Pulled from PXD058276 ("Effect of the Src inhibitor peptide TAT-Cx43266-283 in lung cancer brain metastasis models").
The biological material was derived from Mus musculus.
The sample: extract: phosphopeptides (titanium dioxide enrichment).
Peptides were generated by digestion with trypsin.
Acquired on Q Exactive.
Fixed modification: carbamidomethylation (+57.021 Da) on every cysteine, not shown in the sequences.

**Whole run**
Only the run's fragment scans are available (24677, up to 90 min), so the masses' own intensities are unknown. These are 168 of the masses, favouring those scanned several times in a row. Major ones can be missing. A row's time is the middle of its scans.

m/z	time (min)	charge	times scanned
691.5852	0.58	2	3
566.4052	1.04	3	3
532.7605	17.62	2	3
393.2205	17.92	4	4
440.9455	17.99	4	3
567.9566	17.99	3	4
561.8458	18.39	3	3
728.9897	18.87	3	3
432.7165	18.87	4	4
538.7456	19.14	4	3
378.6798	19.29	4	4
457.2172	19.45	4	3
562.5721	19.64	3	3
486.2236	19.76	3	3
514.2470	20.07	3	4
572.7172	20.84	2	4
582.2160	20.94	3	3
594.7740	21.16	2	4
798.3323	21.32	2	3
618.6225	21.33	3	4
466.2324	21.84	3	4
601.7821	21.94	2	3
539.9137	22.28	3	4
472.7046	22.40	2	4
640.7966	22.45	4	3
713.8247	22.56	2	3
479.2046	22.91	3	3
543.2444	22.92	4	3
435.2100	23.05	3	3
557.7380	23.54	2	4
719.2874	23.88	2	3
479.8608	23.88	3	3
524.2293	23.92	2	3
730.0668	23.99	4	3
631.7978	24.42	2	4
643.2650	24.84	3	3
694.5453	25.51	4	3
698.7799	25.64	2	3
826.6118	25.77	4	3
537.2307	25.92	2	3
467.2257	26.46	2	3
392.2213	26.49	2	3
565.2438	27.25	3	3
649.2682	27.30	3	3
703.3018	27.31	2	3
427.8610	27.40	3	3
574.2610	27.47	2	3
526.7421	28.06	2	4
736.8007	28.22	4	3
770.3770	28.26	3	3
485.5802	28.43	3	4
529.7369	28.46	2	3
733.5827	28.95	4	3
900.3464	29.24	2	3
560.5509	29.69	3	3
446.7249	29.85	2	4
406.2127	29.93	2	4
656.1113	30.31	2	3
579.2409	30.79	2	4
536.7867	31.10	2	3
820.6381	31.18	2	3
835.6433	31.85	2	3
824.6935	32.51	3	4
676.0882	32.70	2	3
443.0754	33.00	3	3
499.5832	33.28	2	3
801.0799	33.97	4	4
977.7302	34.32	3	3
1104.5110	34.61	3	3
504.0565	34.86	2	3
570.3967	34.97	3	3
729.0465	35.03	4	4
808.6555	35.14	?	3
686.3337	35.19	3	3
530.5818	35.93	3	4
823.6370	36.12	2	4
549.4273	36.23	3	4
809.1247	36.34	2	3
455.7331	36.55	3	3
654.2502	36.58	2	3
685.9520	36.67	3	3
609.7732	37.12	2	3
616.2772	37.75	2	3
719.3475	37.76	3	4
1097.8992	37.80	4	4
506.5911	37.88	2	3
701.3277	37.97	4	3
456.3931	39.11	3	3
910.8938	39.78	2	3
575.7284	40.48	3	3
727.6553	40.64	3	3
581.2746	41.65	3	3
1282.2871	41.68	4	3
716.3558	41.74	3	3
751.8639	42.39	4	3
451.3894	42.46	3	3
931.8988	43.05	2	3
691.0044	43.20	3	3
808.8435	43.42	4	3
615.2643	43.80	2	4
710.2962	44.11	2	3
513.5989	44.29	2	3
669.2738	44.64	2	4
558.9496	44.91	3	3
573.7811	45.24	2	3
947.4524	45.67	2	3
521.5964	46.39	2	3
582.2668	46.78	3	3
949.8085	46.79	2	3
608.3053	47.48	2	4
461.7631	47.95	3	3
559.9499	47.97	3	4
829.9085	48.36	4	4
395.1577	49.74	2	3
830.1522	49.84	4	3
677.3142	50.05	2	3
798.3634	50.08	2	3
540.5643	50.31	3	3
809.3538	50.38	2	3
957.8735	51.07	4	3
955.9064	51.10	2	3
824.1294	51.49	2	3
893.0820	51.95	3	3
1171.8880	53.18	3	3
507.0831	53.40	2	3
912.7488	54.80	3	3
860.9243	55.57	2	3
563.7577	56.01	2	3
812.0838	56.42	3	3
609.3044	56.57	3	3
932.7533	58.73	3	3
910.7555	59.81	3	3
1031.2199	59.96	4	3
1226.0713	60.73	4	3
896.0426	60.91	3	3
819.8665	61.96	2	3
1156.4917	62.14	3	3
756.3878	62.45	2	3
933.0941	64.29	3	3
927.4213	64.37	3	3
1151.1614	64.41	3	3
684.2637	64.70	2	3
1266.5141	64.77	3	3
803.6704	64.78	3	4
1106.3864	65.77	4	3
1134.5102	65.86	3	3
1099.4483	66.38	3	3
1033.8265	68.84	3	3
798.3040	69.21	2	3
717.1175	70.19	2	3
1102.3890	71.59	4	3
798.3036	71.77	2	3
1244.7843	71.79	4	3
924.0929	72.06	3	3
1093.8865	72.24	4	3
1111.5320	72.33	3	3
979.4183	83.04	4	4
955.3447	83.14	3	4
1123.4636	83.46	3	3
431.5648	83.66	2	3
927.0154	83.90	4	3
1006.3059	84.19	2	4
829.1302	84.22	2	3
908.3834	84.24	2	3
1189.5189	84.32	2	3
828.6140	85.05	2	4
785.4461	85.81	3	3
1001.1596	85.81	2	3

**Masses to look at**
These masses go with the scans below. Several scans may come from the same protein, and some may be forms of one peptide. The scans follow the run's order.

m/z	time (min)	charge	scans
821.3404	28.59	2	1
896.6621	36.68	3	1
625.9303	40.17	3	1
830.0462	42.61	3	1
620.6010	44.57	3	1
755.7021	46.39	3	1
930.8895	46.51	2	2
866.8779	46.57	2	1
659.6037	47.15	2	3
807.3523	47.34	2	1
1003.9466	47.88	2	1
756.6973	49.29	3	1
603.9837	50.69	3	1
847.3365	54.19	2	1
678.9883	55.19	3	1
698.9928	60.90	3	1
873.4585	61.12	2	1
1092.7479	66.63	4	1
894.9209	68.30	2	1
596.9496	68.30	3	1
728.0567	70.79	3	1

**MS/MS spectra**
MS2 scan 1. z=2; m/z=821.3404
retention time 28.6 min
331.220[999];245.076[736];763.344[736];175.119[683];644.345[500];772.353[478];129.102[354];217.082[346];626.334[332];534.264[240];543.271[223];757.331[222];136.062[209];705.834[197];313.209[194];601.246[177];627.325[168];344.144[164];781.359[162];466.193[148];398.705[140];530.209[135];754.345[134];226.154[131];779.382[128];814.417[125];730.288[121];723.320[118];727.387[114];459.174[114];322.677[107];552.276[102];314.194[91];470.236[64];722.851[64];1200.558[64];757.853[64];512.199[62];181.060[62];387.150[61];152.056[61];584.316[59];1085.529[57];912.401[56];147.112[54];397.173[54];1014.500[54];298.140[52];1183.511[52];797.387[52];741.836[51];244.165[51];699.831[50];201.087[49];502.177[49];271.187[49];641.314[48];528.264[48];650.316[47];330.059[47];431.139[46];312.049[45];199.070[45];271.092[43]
Putative peptide: DEVDAAEST[+79.9663]PTDRR (prob. 95%)
From: Band 4.1-like protein 3 (Epb41l3, Q9WV92)
Assignments:
175.119: y1
201.087: int AE
217.082: a2
245.076: b2
313.209: y2-H2O
314.194: y2-NH3
331.220: y2
344.144: b3
387.150: int DAAE
459.174: b4
470.236: int PTDR
512.199: b5-H2O
530.209: b5
543.271: y10-H3PO4++
601.246: b6
626.334: y5-H2O
627.325: y5-NH3
644.345: y5
650.316: y12-H3PO4++
727.387: y6-H3PO4
730.288: b7
772.353: p-H3PO4++
814.417: y7-H3PO4
912.401: y7
1014.500: y9-H3PO4
1085.529: y10-H3PO4
1183.511: y10
1200.558: y11-H3PO4

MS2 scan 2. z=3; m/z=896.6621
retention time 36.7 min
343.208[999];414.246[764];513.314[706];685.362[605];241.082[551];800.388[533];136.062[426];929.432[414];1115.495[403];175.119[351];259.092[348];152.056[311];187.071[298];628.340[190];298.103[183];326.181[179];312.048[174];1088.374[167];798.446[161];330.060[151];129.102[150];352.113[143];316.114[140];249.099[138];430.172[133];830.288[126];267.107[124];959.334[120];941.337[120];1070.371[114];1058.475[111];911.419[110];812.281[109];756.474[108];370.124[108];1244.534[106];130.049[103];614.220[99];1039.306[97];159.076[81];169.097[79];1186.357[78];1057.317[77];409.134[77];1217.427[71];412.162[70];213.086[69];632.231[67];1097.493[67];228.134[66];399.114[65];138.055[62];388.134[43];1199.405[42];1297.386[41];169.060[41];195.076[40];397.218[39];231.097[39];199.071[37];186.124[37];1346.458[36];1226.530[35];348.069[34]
Putative peptide: EHYSDS[+79.9663]EEEEEEGEEDGDVAPAR (prob. 95%)
From: Inner nuclear membrane protein Man1 (Lemd3, Q9WU40)
Assignments:
159.076: int EG-CO
169.060: int EG-H2O
169.097: int AP
175.119: y1
187.071: int EG
231.097: int EE-CO
241.082: int EE-H2O
249.099: b2-H2O
259.092: int EE
267.107: b2
298.103: int EEG-H2O
316.114: int EEG
326.181: y3-NH3
343.208: y3
370.124: int EEE-H2O
388.134: int EEE
397.218: y4-NH3
412.162: b3-H2O
414.246: y4
430.172: b3
513.314: y5
614.220: b5-H2O
628.340: y6
632.231: b5
685.362: y7
800.388: y8
830.288: b7-H3PO4
911.419: y9-H2O
929.432: y9
959.334: b8-H3PO4
1039.306: b8-H2O
1057.317: b8
1058.475: y10
1088.374: b9-H3PO4
1097.493: y11-H2O
1115.495: y11
1186.357: b9
1217.427: b10-H3PO4
1226.530: y12-H2O
1244.534: y12
1297.386: b10-H2O
1346.458: b11-H3PO4

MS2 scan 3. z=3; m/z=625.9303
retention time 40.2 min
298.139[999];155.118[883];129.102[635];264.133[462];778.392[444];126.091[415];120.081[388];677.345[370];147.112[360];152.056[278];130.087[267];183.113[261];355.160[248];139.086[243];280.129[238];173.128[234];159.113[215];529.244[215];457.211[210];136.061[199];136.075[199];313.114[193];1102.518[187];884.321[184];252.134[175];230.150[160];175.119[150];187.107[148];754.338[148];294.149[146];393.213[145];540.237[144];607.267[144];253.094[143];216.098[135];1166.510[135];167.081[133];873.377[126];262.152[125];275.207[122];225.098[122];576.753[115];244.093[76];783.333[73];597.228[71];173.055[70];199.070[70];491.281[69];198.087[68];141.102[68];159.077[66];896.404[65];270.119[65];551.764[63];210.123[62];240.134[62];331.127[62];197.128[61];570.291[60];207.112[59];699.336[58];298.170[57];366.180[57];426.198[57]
Putative peptide: S[+79.9663]LDGASVSENHEIYM[+15.9949]K (prob. 99%)
From: Band 4.1-like protein 3 (Epb41l3, Q9WV92)
Assignments:
129.102: y1-H2O
130.087: y1-NH3
136.075: immonium Y
147.112: y1
183.113: b2-H3PO4
198.087: int GAS-H2O
216.098: int GAS
230.150: y2-CH4SO
244.093: int DGA
253.094: a2
294.149: y2
298.139: b3-H3PO4
313.114: int SEN-H2O
331.127: int SEN
355.160: b4-H3PO4
393.213: y3-CH4SO
426.198: b5-H3PO4
457.211: y3
540.237: y8++
570.291: y4
699.336: y5
1102.518: y9-CH4SO
1166.510: y9

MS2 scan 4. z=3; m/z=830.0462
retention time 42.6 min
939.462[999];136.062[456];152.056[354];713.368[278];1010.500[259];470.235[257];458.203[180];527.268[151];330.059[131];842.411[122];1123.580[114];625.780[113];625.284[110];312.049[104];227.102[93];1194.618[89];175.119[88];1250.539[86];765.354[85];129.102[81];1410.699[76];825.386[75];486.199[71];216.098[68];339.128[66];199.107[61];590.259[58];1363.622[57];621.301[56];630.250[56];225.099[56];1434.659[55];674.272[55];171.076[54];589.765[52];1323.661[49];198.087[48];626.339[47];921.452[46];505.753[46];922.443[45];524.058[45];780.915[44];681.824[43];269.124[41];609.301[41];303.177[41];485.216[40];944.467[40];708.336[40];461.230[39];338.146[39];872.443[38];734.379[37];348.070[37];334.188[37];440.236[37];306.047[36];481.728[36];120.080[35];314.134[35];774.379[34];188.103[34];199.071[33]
Putative peptide: QSAS[+79.9663]FGSPVHSEALAPESVSHQR (prob. 85%); else QSASFGS[+79.9663]PVHSEALAPESVSHQR (prob. 10%)
From: MKIAA4127 protein (Bltp3a, Q570Z6)
Assignments under the best match:
120.080: immonium F
175.119: y1
188.103: a2
198.087: b2-H2O
199.071: b2-NH3
199.107: int PE-CO
216.098: b2
225.099: int HS
227.102: int PE
269.124: b3-H2O
303.177: y2
314.134: int PES
334.188: int PVH
440.236: y3
461.230: y8-H2O++
470.235: y8++
505.753: y9++
527.268: y4
621.301: int PVHSEA
626.339: y5
674.272: b13-H2O++
713.368: y6
774.379: y14++
825.386: y7-NH3
842.411: y7
872.443: y16++
921.452: y8-H2O
922.443: y8-NH3
939.462: y8
944.467: y18++
1010.500: y9
1123.580: y10
1194.618: y11
1323.661: y12
1410.699: y13

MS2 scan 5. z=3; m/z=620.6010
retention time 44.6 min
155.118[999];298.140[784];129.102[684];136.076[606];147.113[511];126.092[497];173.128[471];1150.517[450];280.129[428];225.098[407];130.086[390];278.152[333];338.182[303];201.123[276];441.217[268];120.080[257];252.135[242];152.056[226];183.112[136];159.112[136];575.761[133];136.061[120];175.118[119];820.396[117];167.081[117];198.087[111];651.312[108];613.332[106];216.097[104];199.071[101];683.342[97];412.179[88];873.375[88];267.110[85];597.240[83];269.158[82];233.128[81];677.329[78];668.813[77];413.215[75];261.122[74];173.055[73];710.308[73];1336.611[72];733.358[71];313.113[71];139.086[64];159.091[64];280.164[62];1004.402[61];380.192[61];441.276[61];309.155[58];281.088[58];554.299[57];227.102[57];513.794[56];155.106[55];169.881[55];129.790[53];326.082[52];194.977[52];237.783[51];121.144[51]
Compared with scan 3, the neutral mass is about 15.99 Da lighter. Shared peaks include that scan's y1. Shifted by that mass: scan 3's y2 to 278.152, y3 to 441.217, y4 to 554.299, y5 to 683.342, y9 to 1150.517.
Putative peptide: S[+79.9663]LDGASVSENHEIYMK (prob. 99%)
From: Band 4.1-like protein 3 (Epb41l3, Q9WV92)
Assignments:
129.102: y1-H2O
130.086: y1-NH3
136.076: immonium Y
147.113: y1
183.112: b2-H3PO4
198.087: int GAS-H2O
216.097: int GAS
261.122: y2-NH3
278.152: y2
281.088: b2
298.140: b3-H3PO4
380.192: int HEI
441.217: y3
554.299: y4
575.761: y9++
668.813: y11++
683.342: y5
820.396: y6
1150.517: y9
1336.611: y11

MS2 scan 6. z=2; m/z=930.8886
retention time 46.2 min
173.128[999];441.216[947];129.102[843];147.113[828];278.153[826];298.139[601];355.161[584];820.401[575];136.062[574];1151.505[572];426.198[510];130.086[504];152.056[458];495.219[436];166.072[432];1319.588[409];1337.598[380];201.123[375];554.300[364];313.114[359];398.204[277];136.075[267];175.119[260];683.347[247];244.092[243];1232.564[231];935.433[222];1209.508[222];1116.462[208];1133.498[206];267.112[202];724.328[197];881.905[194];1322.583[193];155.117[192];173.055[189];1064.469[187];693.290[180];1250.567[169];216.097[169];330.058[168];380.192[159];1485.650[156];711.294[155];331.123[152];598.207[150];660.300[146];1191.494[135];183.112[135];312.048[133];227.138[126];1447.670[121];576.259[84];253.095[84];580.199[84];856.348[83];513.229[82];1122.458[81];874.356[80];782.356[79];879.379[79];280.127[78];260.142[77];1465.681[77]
Relative to scan 5, the neutral mass is about 0.98 Da heavier. Shared peaks include that scan's y1, y2, y3, y4, y5 and y6.
Putative peptide: SLDGASVS[+79.9663]EN[+0.9840]HEIYMK (prob. 90%)
From: Band 4.1-like protein 3 (Epb41l3, Q9WV92)
Assignments:
129.102: y1-H2O
130.086: y1-NH3
136.075: immonium Y
147.113: y1
173.055: int DG
173.128: a2
183.112: b2-H2O
201.123: b2
216.097: int GAS
244.092: int DGA
253.095: int N[+0.9840]H
260.142: y2-H2O
278.153: y2
298.139: b3-H2O
331.123: int DGAS
355.161: b4-H2O
380.192: int HEI
426.198: b5-H2O
441.216: y3
495.219: int N[+0.9840]HEI
513.229: b6-H2O
554.300: y4
660.300: y11-H3PO4++
683.347: y5
724.328: y13-H3PO4++
820.401: y6
881.905: p-H3PO4++
935.433: y7
1064.469: y8
1133.498: y9-H3PO4
1209.508: b12-H3PO4
1232.564: y10-H3PO4
1319.588: y11-H3PO4
1322.583: b13-H3PO4
1485.650: b14-H3PO4

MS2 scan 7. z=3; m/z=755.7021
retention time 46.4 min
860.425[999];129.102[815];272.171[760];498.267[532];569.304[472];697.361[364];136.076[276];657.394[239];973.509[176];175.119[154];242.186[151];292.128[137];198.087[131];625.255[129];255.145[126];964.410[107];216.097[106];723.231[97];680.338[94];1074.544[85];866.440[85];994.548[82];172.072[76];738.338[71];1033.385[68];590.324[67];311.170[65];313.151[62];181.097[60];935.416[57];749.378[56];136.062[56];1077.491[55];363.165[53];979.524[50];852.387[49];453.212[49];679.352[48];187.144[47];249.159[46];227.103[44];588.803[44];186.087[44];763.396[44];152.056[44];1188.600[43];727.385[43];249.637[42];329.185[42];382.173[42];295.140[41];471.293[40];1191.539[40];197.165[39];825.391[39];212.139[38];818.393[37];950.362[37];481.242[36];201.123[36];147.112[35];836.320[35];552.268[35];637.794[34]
Putative peptide: IKPSQS[+79.9663]AGDINTIYQAPEPR (prob. 60%); else IKPS[+79.9663]QSAGDINTIYQAPEPR (prob. 40%)
From: Mitogen-activated protein kinase kinase kinase 3 (Map3k3, Q61084)
Assignments under the best match:
136.076: immonium Y
175.119: y1
198.087: int SQ-H2O
216.097: int SQ
227.103: int PE
242.186: b2
249.637: y4++
255.145: y2-NH3
272.171: y2
292.128: int YQ
295.140: int PSQ-H2O
313.151: int PSQ
363.165: int YQA
481.242: y4-NH3
498.267: y4
569.304: y5
637.794: b12-H2O++
679.352: y6-H2O
680.338: y6-NH3
697.361: y6
860.425: y7
866.440: b9-H3PO4
964.410: b9
973.509: y8
979.524: b10-H3PO4
1077.491: b10
1188.600: y10
1191.539: b11

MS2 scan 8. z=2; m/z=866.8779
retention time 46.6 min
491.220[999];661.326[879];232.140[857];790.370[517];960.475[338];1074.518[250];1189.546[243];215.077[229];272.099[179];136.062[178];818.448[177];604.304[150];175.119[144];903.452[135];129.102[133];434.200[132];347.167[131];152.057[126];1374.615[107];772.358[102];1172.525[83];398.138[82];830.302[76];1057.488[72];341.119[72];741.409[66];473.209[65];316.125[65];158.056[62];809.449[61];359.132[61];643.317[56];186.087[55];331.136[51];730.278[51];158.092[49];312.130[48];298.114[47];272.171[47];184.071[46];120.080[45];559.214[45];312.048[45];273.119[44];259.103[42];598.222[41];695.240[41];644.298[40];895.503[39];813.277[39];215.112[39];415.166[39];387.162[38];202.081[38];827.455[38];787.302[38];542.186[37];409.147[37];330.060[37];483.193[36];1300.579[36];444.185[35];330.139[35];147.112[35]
Putative peptide: [+43.0058]-GGGGSGQDNGLEGLGSDGR (prob. 85%)
From: U1 small nuclear ribonucleoprotein 70 kDa (Snrnp70, Q62376)
Assignments:
158.056: b2
158.092: y1-NH3
175.119: y1
184.071: int GGS-H2O
186.087: int GQ
202.081: int GGS
215.077: b3
215.112: y2-NH3
232.140: y2
259.103: int GGGS
272.099: b4
273.119: int SGQ
330.139: y3-NH3
331.136: a5
341.119: b5-H2O
347.167: y3
359.132: b5
398.138: b6-H2O
434.200: y4
473.209: y5-H2O
491.220: y5
604.304: y6
643.317: y7-H2O
644.298: y7-NH3
661.326: y7
772.358: y8-H2O
790.370: y8
813.277: b10-NH3
830.302: b10
903.452: y9
960.475: y10
1057.488: y11-NH3
1074.518: y11
1172.525: y12-NH3
1189.546: y12
1300.579: y13-NH3
1374.615: y14

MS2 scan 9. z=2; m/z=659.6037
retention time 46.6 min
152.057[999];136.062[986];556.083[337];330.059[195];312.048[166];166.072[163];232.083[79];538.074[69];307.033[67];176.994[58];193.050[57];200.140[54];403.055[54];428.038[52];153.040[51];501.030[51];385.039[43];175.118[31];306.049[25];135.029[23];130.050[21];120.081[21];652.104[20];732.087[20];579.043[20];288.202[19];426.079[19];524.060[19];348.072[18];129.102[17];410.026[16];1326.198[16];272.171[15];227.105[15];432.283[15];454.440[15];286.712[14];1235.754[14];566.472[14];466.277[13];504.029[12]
Putative peptide: unassigned

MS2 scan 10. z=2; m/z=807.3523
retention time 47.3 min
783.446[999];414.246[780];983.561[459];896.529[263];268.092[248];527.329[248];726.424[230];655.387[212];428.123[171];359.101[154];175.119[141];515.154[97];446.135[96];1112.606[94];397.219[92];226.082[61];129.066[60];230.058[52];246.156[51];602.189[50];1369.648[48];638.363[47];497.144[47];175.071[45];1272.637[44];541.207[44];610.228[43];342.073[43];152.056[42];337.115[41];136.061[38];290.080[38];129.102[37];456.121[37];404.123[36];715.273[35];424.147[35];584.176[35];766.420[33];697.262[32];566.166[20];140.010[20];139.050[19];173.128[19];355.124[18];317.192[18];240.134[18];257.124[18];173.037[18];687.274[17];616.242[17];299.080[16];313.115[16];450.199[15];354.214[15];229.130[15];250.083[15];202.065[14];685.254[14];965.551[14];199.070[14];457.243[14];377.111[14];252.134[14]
Putative peptide: SSS[+79.9663]CESLGAQLPAAR (prob. 90%)
From: Phosphatidylinositol-3,5-bisphosphate 3-phosphatase MTMR2 (Mtmr2, Q9Z2D1)
Assignments:
129.066: int GA
175.071: b2
175.119: y1
229.130: y2-NH3
240.134: int PAA
246.156: y2
257.124: int GAQ
290.080: int CE
317.192: y3
342.073: b3
359.101: int CES-H2O
377.111: int CES
397.219: y4-NH3
404.123: b4-H3PO4
414.246: y4
527.329: y5
638.363: y6-NH3
655.387: y6
726.424: y7
766.420: y8-NH3
783.446: y8
896.529: y9
965.551: y10-H2O
983.561: y10
1112.606: y11
1272.637: y12

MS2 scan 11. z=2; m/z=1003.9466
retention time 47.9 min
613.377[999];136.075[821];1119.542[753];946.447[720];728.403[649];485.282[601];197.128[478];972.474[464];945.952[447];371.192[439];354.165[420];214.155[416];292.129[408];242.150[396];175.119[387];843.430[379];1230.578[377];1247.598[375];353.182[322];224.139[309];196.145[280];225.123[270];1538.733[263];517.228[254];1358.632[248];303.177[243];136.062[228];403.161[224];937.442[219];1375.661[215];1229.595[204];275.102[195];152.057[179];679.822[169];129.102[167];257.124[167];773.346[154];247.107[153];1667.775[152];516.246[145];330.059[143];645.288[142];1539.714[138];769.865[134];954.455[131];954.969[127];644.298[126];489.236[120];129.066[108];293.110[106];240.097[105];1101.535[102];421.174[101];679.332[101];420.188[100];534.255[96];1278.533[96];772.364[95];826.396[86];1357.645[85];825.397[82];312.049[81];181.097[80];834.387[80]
Putative peptide: QLEYQQFEDDKLS[+79.9663]QR (prob. 99%)
From: Band 4.1-like protein 3 (Epb41l3, Q9WV92)
Assignments:
136.075: immonium Y
175.119: y1
214.155: a2
224.139: b2-H2O
225.123: b2-NH3
242.150: b2
257.124: int QQ
275.102: int EY-H2O
292.129: int YQ
293.110: int EY
303.177: y2
353.182: b3-H2O
354.165: b3-NH3
371.192: b3
403.161: int EYQ-H2O
420.188: int YQQ
421.174: int EYQ
485.282: y4-H3PO4
516.246: b4-H2O
517.228: b4-NH3
534.255: b4
613.377: y5-H3PO4
644.298: b5-H2O
645.288: b5-NH3
728.403: y6-H3PO4
769.865: y12-H3PO4++
772.364: b6-H2O
773.346: b6-NH3
834.387: y13-H3PO4++
843.430: y7-H3PO4
937.442: b7
972.474: y8-H3PO4
1119.542: y9-H3PO4
1247.598: y10-H3PO4
1278.533: b10-H2O
1375.661: y11-H3PO4
1538.733: y12-H3PO4
1667.775: y13-H3PO4

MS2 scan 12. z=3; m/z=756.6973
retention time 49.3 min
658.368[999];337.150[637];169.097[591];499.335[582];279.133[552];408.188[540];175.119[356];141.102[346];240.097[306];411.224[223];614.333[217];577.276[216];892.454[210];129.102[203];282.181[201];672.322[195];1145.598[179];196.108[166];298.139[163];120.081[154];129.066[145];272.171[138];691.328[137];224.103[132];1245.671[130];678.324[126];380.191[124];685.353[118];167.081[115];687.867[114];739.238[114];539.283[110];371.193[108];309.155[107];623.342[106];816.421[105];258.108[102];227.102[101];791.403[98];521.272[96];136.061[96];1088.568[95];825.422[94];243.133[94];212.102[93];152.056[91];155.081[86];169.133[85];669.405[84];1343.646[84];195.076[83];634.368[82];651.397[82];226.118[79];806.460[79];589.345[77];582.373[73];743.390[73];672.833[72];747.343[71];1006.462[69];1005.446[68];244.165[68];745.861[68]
Putative peptide: [-17.0265]-QQPALEQFPEAAAHST[+79.9663]PVKR (prob. 90%); else [-17.0265]-QQPALEQFPEAAAHS[+79.9663]TPVKR (prob. 5%)
From: Band 4.1-like protein 3 (Epb41l3, Q9WV92)
Assignments under the best match:
120.081: immonium F
175.119: y1
212.102: a2
240.097: b2
282.181: int PAL
298.139: int PEA
309.155: a3
337.150: b3
371.193: int LEQ
380.191: a4
408.188: b4
411.224: int PALE
499.335: y4
521.272: b5
539.283: int PALEQ
577.276: int PEAAAH
582.373: y5-H3PO4
623.342: y12-H3PO4++
669.405: y6-H3PO4
672.322: y12++
745.861: y13++
806.460: y7-H3PO4
825.422: y15-H3PO4++
1245.671: y12-H3PO4
1343.646: y12

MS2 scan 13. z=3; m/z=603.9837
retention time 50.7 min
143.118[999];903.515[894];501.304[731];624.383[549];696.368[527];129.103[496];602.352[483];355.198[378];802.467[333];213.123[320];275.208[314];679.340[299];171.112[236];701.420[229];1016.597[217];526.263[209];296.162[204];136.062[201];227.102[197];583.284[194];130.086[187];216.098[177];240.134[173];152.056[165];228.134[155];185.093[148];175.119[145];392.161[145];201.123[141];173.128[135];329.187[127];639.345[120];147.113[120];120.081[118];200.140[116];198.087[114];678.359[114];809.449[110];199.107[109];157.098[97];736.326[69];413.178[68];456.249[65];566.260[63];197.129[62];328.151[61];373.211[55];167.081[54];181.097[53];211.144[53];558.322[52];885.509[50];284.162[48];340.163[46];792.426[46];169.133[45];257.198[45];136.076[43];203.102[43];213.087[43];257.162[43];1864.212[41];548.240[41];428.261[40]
Putative peptide: GIS[+79.9663]QTNLITTVTPEKK (prob. 80%); else GISQT[+79.9663]NLITTVTPEKK (prob. 15%)
From: Band 4.1-like protein 3 (Epb41l3, Q9WV92)
Assignments under the best match:
129.103: y1-H2O
130.086: y1-NH3
143.118: a2
147.113: y1
171.112: b2
173.128: int TV-CO
181.097: int TP-H2O
185.093: int TT-H2O
198.087: int TN-H2O
199.107: int TP
200.140: int NL-CO
201.123: int TV
203.102: int TT
216.098: int TN
227.102: int PE
228.134: int NL
240.134: b3-H3PO4
257.198: y2-H2O
275.208: y2
328.151: int TPE
355.198: int PEK
456.249: int TPEK
501.304: y4
583.284: b6-H3PO4
602.352: y5
696.368: b7-H3PO4
701.420: y6
802.467: y7
809.449: b8-H3PO4
885.509: y8-H2O
903.515: y8
1016.597: y9

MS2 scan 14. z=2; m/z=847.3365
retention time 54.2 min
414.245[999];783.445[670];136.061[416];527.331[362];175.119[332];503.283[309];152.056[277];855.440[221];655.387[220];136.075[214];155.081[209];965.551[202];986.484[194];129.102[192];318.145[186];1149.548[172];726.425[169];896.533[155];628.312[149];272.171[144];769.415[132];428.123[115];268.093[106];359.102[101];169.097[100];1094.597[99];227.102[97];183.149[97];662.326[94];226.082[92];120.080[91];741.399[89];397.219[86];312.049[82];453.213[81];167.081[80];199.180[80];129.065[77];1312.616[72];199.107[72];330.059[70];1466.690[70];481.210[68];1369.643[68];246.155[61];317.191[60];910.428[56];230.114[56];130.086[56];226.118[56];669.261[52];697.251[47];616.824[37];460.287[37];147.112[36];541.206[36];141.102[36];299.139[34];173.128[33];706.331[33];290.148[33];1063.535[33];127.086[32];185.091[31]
Putative peptide: SS[+79.9663]SCES[+79.9663]LGAQLPAAR (prob. 35%); else S[+79.9663]SSCES[+79.9663]LGAQLPAAR (prob. 30%); else SSS[+79.9663]CES[+79.9663]LGAQLPAAR (prob. 30%)
From: Phosphatidylinositol-3,5-bisphosphate 3-phosphatase MTMR2 (Mtmr2, Q9Z2D1)
Assignments under the best match:
175.119: y1
246.155: y2
317.191: y3
397.219: y4-NH3
414.245: y4
527.331: y5
655.387: y6
726.425: y7
783.445: y8
896.533: y9
965.551: y10-H3PO4
1063.535: y10
1094.597: y11-H3PO4

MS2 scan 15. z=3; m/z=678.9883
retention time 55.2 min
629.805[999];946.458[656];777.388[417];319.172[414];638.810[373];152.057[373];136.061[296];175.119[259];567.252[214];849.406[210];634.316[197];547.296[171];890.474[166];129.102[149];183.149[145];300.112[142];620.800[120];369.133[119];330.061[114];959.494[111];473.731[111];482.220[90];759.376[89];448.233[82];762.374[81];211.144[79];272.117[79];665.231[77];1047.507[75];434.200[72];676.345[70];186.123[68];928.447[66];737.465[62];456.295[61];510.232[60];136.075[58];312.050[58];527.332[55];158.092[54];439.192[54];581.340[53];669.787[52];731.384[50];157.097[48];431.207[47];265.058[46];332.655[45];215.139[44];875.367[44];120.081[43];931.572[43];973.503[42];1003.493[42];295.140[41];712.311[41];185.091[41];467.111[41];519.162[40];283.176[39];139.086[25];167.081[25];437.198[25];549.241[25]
Putative peptide: S[+79.9663]PSGGAAGPLLTPSQSLDGSR (prob. 90%); else SPS[+79.9663]GGAAGPLLTPSQSLDGSR (prob. 5%)
From: BTB/POZ domain-containing protein KCTD12 (Kctd12, Q6WVG3)
Assignments under the best match:
157.097: int PS-CO
158.092: y1-NH3
167.081: b2-H3PO4
175.119: y1
183.149: int PL-CO
185.091: int PS
211.144: int PL
215.139: int LT
265.058: b2
319.172: y3
434.200: y4
439.192: b6-H3PO4
473.731: y9++
510.232: b7-H3PO4
519.162: b6-H2O
567.252: b8-H3PO4
634.316: y6
665.231: b8
762.374: y7
777.388: b10-H3PO4
849.406: y8
875.367: b10
890.474: b11-H3PO4
928.447: y9-H2O
946.458: y9
1047.507: y10

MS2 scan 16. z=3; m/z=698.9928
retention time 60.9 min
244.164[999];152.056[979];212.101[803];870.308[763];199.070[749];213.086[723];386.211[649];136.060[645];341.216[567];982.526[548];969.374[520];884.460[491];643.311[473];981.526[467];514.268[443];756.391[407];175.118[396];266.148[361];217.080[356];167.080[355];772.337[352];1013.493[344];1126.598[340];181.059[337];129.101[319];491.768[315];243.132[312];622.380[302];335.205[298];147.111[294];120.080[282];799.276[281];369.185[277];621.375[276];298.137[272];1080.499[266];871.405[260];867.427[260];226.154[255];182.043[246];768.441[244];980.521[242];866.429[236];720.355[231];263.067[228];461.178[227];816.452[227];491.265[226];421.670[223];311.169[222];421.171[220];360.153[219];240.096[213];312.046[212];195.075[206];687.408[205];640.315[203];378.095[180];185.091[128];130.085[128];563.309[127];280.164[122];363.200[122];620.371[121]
Putative peptide: RASS[+79.9663]EMGAVLEQLEQPNR (prob. 60%); else RAS[+79.9663]SEMGAVLEQLEQPNR (prob. 35%)
From: Protocadherin 17 (Pcdh17, Q5HZI5)
Assignments under the best match:
175.118: y1
341.216: int GAVL
369.185: y3-NH3
386.211: y3
514.268: y4
643.311: y5
756.391: y6
772.337: b8-H3PO4
799.276: b7
866.429: y7-H2O
867.427: y7-NH3
870.308: b8
871.405: b9-H3PO4
884.460: y7
969.374: b9
1013.493: y8

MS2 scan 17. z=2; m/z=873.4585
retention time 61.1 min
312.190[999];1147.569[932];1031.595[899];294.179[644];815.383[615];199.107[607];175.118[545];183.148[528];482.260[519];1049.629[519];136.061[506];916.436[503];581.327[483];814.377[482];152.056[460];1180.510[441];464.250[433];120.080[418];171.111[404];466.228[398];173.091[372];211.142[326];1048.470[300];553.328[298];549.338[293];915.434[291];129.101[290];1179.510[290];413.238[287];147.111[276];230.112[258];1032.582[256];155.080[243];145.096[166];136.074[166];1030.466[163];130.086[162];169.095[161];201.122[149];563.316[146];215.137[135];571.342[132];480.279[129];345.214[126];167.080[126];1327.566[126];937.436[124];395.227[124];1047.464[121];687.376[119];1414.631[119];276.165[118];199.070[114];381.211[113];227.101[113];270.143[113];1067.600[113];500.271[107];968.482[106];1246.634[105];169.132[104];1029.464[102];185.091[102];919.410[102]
Putative peptide: TPITSVPLGPLASS[+79.9663]PTK (prob. 70%); else TPITSVPLGPLAS[+79.9663]SPTK (prob. 25%)
From: Zinc finger homeobox protein 3 (Zfhx3, Q61329)
Assignments under the best match:
129.101: y1-H2O
130.086: y1-NH3
147.111: y1
171.111: a2
199.107: b2
294.179: b3-H2O
312.190: b3
345.214: y3
395.227: b4-H2O
413.238: b4
482.260: b5-H2O
500.271: b5
549.338: int PLGPLA
581.327: b6-H2O
919.410: y9-H2O
937.436: y9
1147.569: y11
1246.634: y12

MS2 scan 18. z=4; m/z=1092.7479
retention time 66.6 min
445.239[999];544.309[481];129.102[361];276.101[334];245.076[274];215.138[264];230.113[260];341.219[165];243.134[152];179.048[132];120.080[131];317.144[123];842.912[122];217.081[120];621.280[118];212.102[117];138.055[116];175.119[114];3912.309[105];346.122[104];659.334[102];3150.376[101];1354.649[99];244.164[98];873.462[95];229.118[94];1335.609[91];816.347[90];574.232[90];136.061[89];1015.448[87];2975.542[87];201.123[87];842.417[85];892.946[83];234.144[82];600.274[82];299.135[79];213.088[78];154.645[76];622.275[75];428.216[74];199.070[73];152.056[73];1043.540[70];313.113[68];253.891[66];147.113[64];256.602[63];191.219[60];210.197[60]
Putative peptide: IEKLS[+79.9663]DDEDVDITDELDELTSQTSQNSGSHLTLDVPNSK (prob. 85%)
From: Deubiquitinase MYSM1 (Mysm1, Q69Z66)
Assignments:
129.102: y1-H2O
147.113: y1
215.138: a2
234.144: y2
243.134: b2
299.135: int PNS
317.144: int TSQ
346.122: int TDE
428.216: y4-NH3
445.239: y4
544.309: y5
621.280: b11-H3PO4++
659.334: y6
842.417: y16++
842.912: y16++ 13C
873.462: y8
892.946: y17++
1354.649: b12-H3PO4

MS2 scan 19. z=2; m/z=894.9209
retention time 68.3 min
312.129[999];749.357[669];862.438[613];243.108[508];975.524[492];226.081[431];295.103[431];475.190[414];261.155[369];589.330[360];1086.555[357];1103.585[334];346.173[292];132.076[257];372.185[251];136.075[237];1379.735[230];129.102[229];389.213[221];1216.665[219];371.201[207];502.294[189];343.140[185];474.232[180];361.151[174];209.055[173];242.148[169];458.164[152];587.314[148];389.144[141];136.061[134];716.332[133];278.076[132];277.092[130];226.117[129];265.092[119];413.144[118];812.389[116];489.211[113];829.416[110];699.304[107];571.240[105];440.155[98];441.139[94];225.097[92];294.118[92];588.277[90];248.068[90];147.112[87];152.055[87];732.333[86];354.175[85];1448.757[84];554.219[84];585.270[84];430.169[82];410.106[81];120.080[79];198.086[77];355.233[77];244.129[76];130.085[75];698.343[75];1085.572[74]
Putative peptide: NQS[+79.9663]YLQLLCSLQNK (prob. 99%)
From: Outer kinetochore KNL1 complex subunit ZWINT (Zwint, Q9CQU5)
Assignments:
129.102: y1-H2O
130.085: y1-NH3
136.075: immonium Y
147.112: y1
225.097: b2-H2O
226.081: b2-NH3
242.148: int LQ
243.108: b2
244.129: y2-NH3
248.068: int CS
261.155: y2
312.129: b3-H3PO4
343.140: int LCS-H2O
355.233: int LQL
361.151: int LCS
371.201: y3-H2O
372.185: y3-NH3
389.213: y3
410.106: b3
475.190: b4-H3PO4
489.211: int CSLQ
502.294: y4
588.277: b5-H3PO4
589.330: y5
716.332: b6-H3PO4
732.333: y6-NH3
749.357: y6
829.416: b7-H3PO4
862.438: y7
975.524: y8
1085.572: y9-H2O
1086.555: y9-NH3
1103.585: y9
1216.665: y10
1379.735: y11
1448.757: y12-H3PO4

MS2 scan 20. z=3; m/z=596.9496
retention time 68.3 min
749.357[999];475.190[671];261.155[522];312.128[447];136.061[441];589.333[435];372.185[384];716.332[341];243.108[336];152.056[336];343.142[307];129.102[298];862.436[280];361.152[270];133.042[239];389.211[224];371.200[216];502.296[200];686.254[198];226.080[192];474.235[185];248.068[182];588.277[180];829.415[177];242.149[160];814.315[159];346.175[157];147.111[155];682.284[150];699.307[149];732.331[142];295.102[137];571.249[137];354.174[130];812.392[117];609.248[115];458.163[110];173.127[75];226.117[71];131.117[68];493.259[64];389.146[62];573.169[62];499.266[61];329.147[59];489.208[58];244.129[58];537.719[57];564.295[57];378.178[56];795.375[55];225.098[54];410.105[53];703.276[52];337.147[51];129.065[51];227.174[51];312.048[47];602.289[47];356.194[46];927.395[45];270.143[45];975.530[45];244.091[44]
The same neutral mass as scan 19, in a different charge state and at about the same time. The peaks in common include that scan's y1, y2, y3, y4, y5, y6, y7 and y8.
Putative peptide: NQS[+79.9663]YLQLLCSLQNK (prob. 99%)
From: Outer kinetochore KNL1 complex subunit ZWINT (Zwint, Q9CQU5)
Assignments:
129.102: y1-H2O
133.042: immonium C(cam)
147.111: y1
225.098: b2-H2O
226.080: b2-NH3
227.174: int LL
242.149: int LQ
243.108: b2
244.129: y2-NH3
248.068: int CS
261.155: y2
312.128: b3-H3PO4
343.142: int LCS-H2O
356.194: int LQN
361.152: int LCS
371.200: y3-H2O
372.185: y3-NH3
389.211: y3
410.105: b3
474.235: int LLCS
475.190: b4-H3PO4
489.208: int CSLQ
502.296: y4
564.295: p-H3PO4+++
573.169: b4
588.277: b5-H3PO4
589.333: y5
686.254: b5
716.332: b6-H3PO4
732.331: y6-NH3
749.357: y6
814.315: b6
829.415: b7-H3PO4
862.436: y7
927.395: b7
975.530: y8

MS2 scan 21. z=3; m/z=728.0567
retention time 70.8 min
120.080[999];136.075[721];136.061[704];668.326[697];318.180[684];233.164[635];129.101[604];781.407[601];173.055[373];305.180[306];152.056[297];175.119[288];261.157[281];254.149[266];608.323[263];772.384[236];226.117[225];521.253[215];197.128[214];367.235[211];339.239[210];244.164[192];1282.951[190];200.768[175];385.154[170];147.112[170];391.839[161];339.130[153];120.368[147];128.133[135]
Putative peptide: IFGYPVGIIGNNGVLFSESAK (prob. 90%)
From: Methylcrotonoyl-CoA carboxylase beta chain, mitochondrial (Mccc2, Q3ULD5)
Assignments:
120.080: immonium F
129.101: y1-H2O
136.075: immonium Y
147.112: y1
197.128: int PV
233.164: a2
254.149: int PVG
261.157: b2
305.180: y3
318.180: b3
367.235: int PVGI
521.253: y5
668.326: y6
781.407: y7

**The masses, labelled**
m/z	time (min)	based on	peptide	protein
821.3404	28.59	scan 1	DEVDAAEST[+79.9663]PTDRR	Epb41l3
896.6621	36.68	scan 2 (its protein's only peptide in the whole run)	EHYSDS[+79.9663]EEEEEEGEEDGDVAPAR	Lemd3 (rests on one peptide)
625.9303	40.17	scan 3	S[+79.9663]LDGASVSENHEIYM[+15.9949]K	Epb41l3
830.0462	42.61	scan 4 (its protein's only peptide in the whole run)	QSAS[+79.9663]FGSPVHSEALAPESVSHQR (site uncertain)	Bltp3a (rests on one peptide)
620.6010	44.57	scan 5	S[+79.9663]LDGASVSENHEIYMK	Epb41l3
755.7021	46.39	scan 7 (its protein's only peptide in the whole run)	IKPSQS[+79.9663]AGDINTIYQAPEPR (site uncertain)	Map3k3 (rests on one peptide)
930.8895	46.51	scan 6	SLDGASVS[+79.9663]EN[+0.9840]HEIYMK	Epb41l3
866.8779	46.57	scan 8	[+43.0058]-GGGGSGQDNGLEGLGSDGR	Snrnp70
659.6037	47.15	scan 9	unlabelled	-
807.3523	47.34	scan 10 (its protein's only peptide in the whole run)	SSS[+79.9663]CESLGAQLPAAR	Mtmr2 (rests on one peptide)
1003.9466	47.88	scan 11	QLEYQQFEDDKLS[+79.9663]QR	Epb41l3
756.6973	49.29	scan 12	[-17.0265]-QQPALEQFPEAAAHST[+79.9663]PVKR (site uncertain)	Epb41l3
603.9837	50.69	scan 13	GIS[+79.9663]QTNLITTVTPEKK (site uncertain)	Epb41l3
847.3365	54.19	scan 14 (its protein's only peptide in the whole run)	SS[+79.9663]SCES[+79.9663]LGAQLPAAR (site uncertain)	Mtmr2 (rests on one peptide)
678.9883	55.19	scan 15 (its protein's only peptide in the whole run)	S[+79.9663]PSGGAAGPLLTPSQSLDGSR (site uncertain)	Kctd12 (rests on one peptide)
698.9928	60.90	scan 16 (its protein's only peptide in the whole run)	RASS[+79.9663]EMGAVLEQLEQPNR (site uncertain)	Pcdh17 (rests on one peptide)
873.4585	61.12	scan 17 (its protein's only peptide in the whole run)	TPITSVPLGPLASS[+79.9663]PTK (site uncertain)	Zfhx3 (rests on one peptide)
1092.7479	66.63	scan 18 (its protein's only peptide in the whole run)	IEKLS[+79.9663]DDEDVDITDELDELTSQTSQNSGSHLTLDVPNSK	Mysm1 (rests on one peptide)
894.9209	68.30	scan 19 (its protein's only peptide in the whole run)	NQS[+79.9663]YLQLLCSLQNK	Zwint (rests on one peptide)
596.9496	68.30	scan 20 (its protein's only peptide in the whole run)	NQS[+79.9663]YLQLLCSLQNK	Zwint (rests on one peptide)
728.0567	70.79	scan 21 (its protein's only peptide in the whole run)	IFGYPVGIIGNNGVLFSESAK	Mccc2 (rests on one peptide)

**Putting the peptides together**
- Scans 1, 3, 5, 6, 11, 12 and 13: 5 peptides of Band 4.1-like protein 3 (Epb41l3, Q9WV92). These scans cover residues 49-68, 84-98, 451-466, 484-499 and 717-730 of its 929 residues.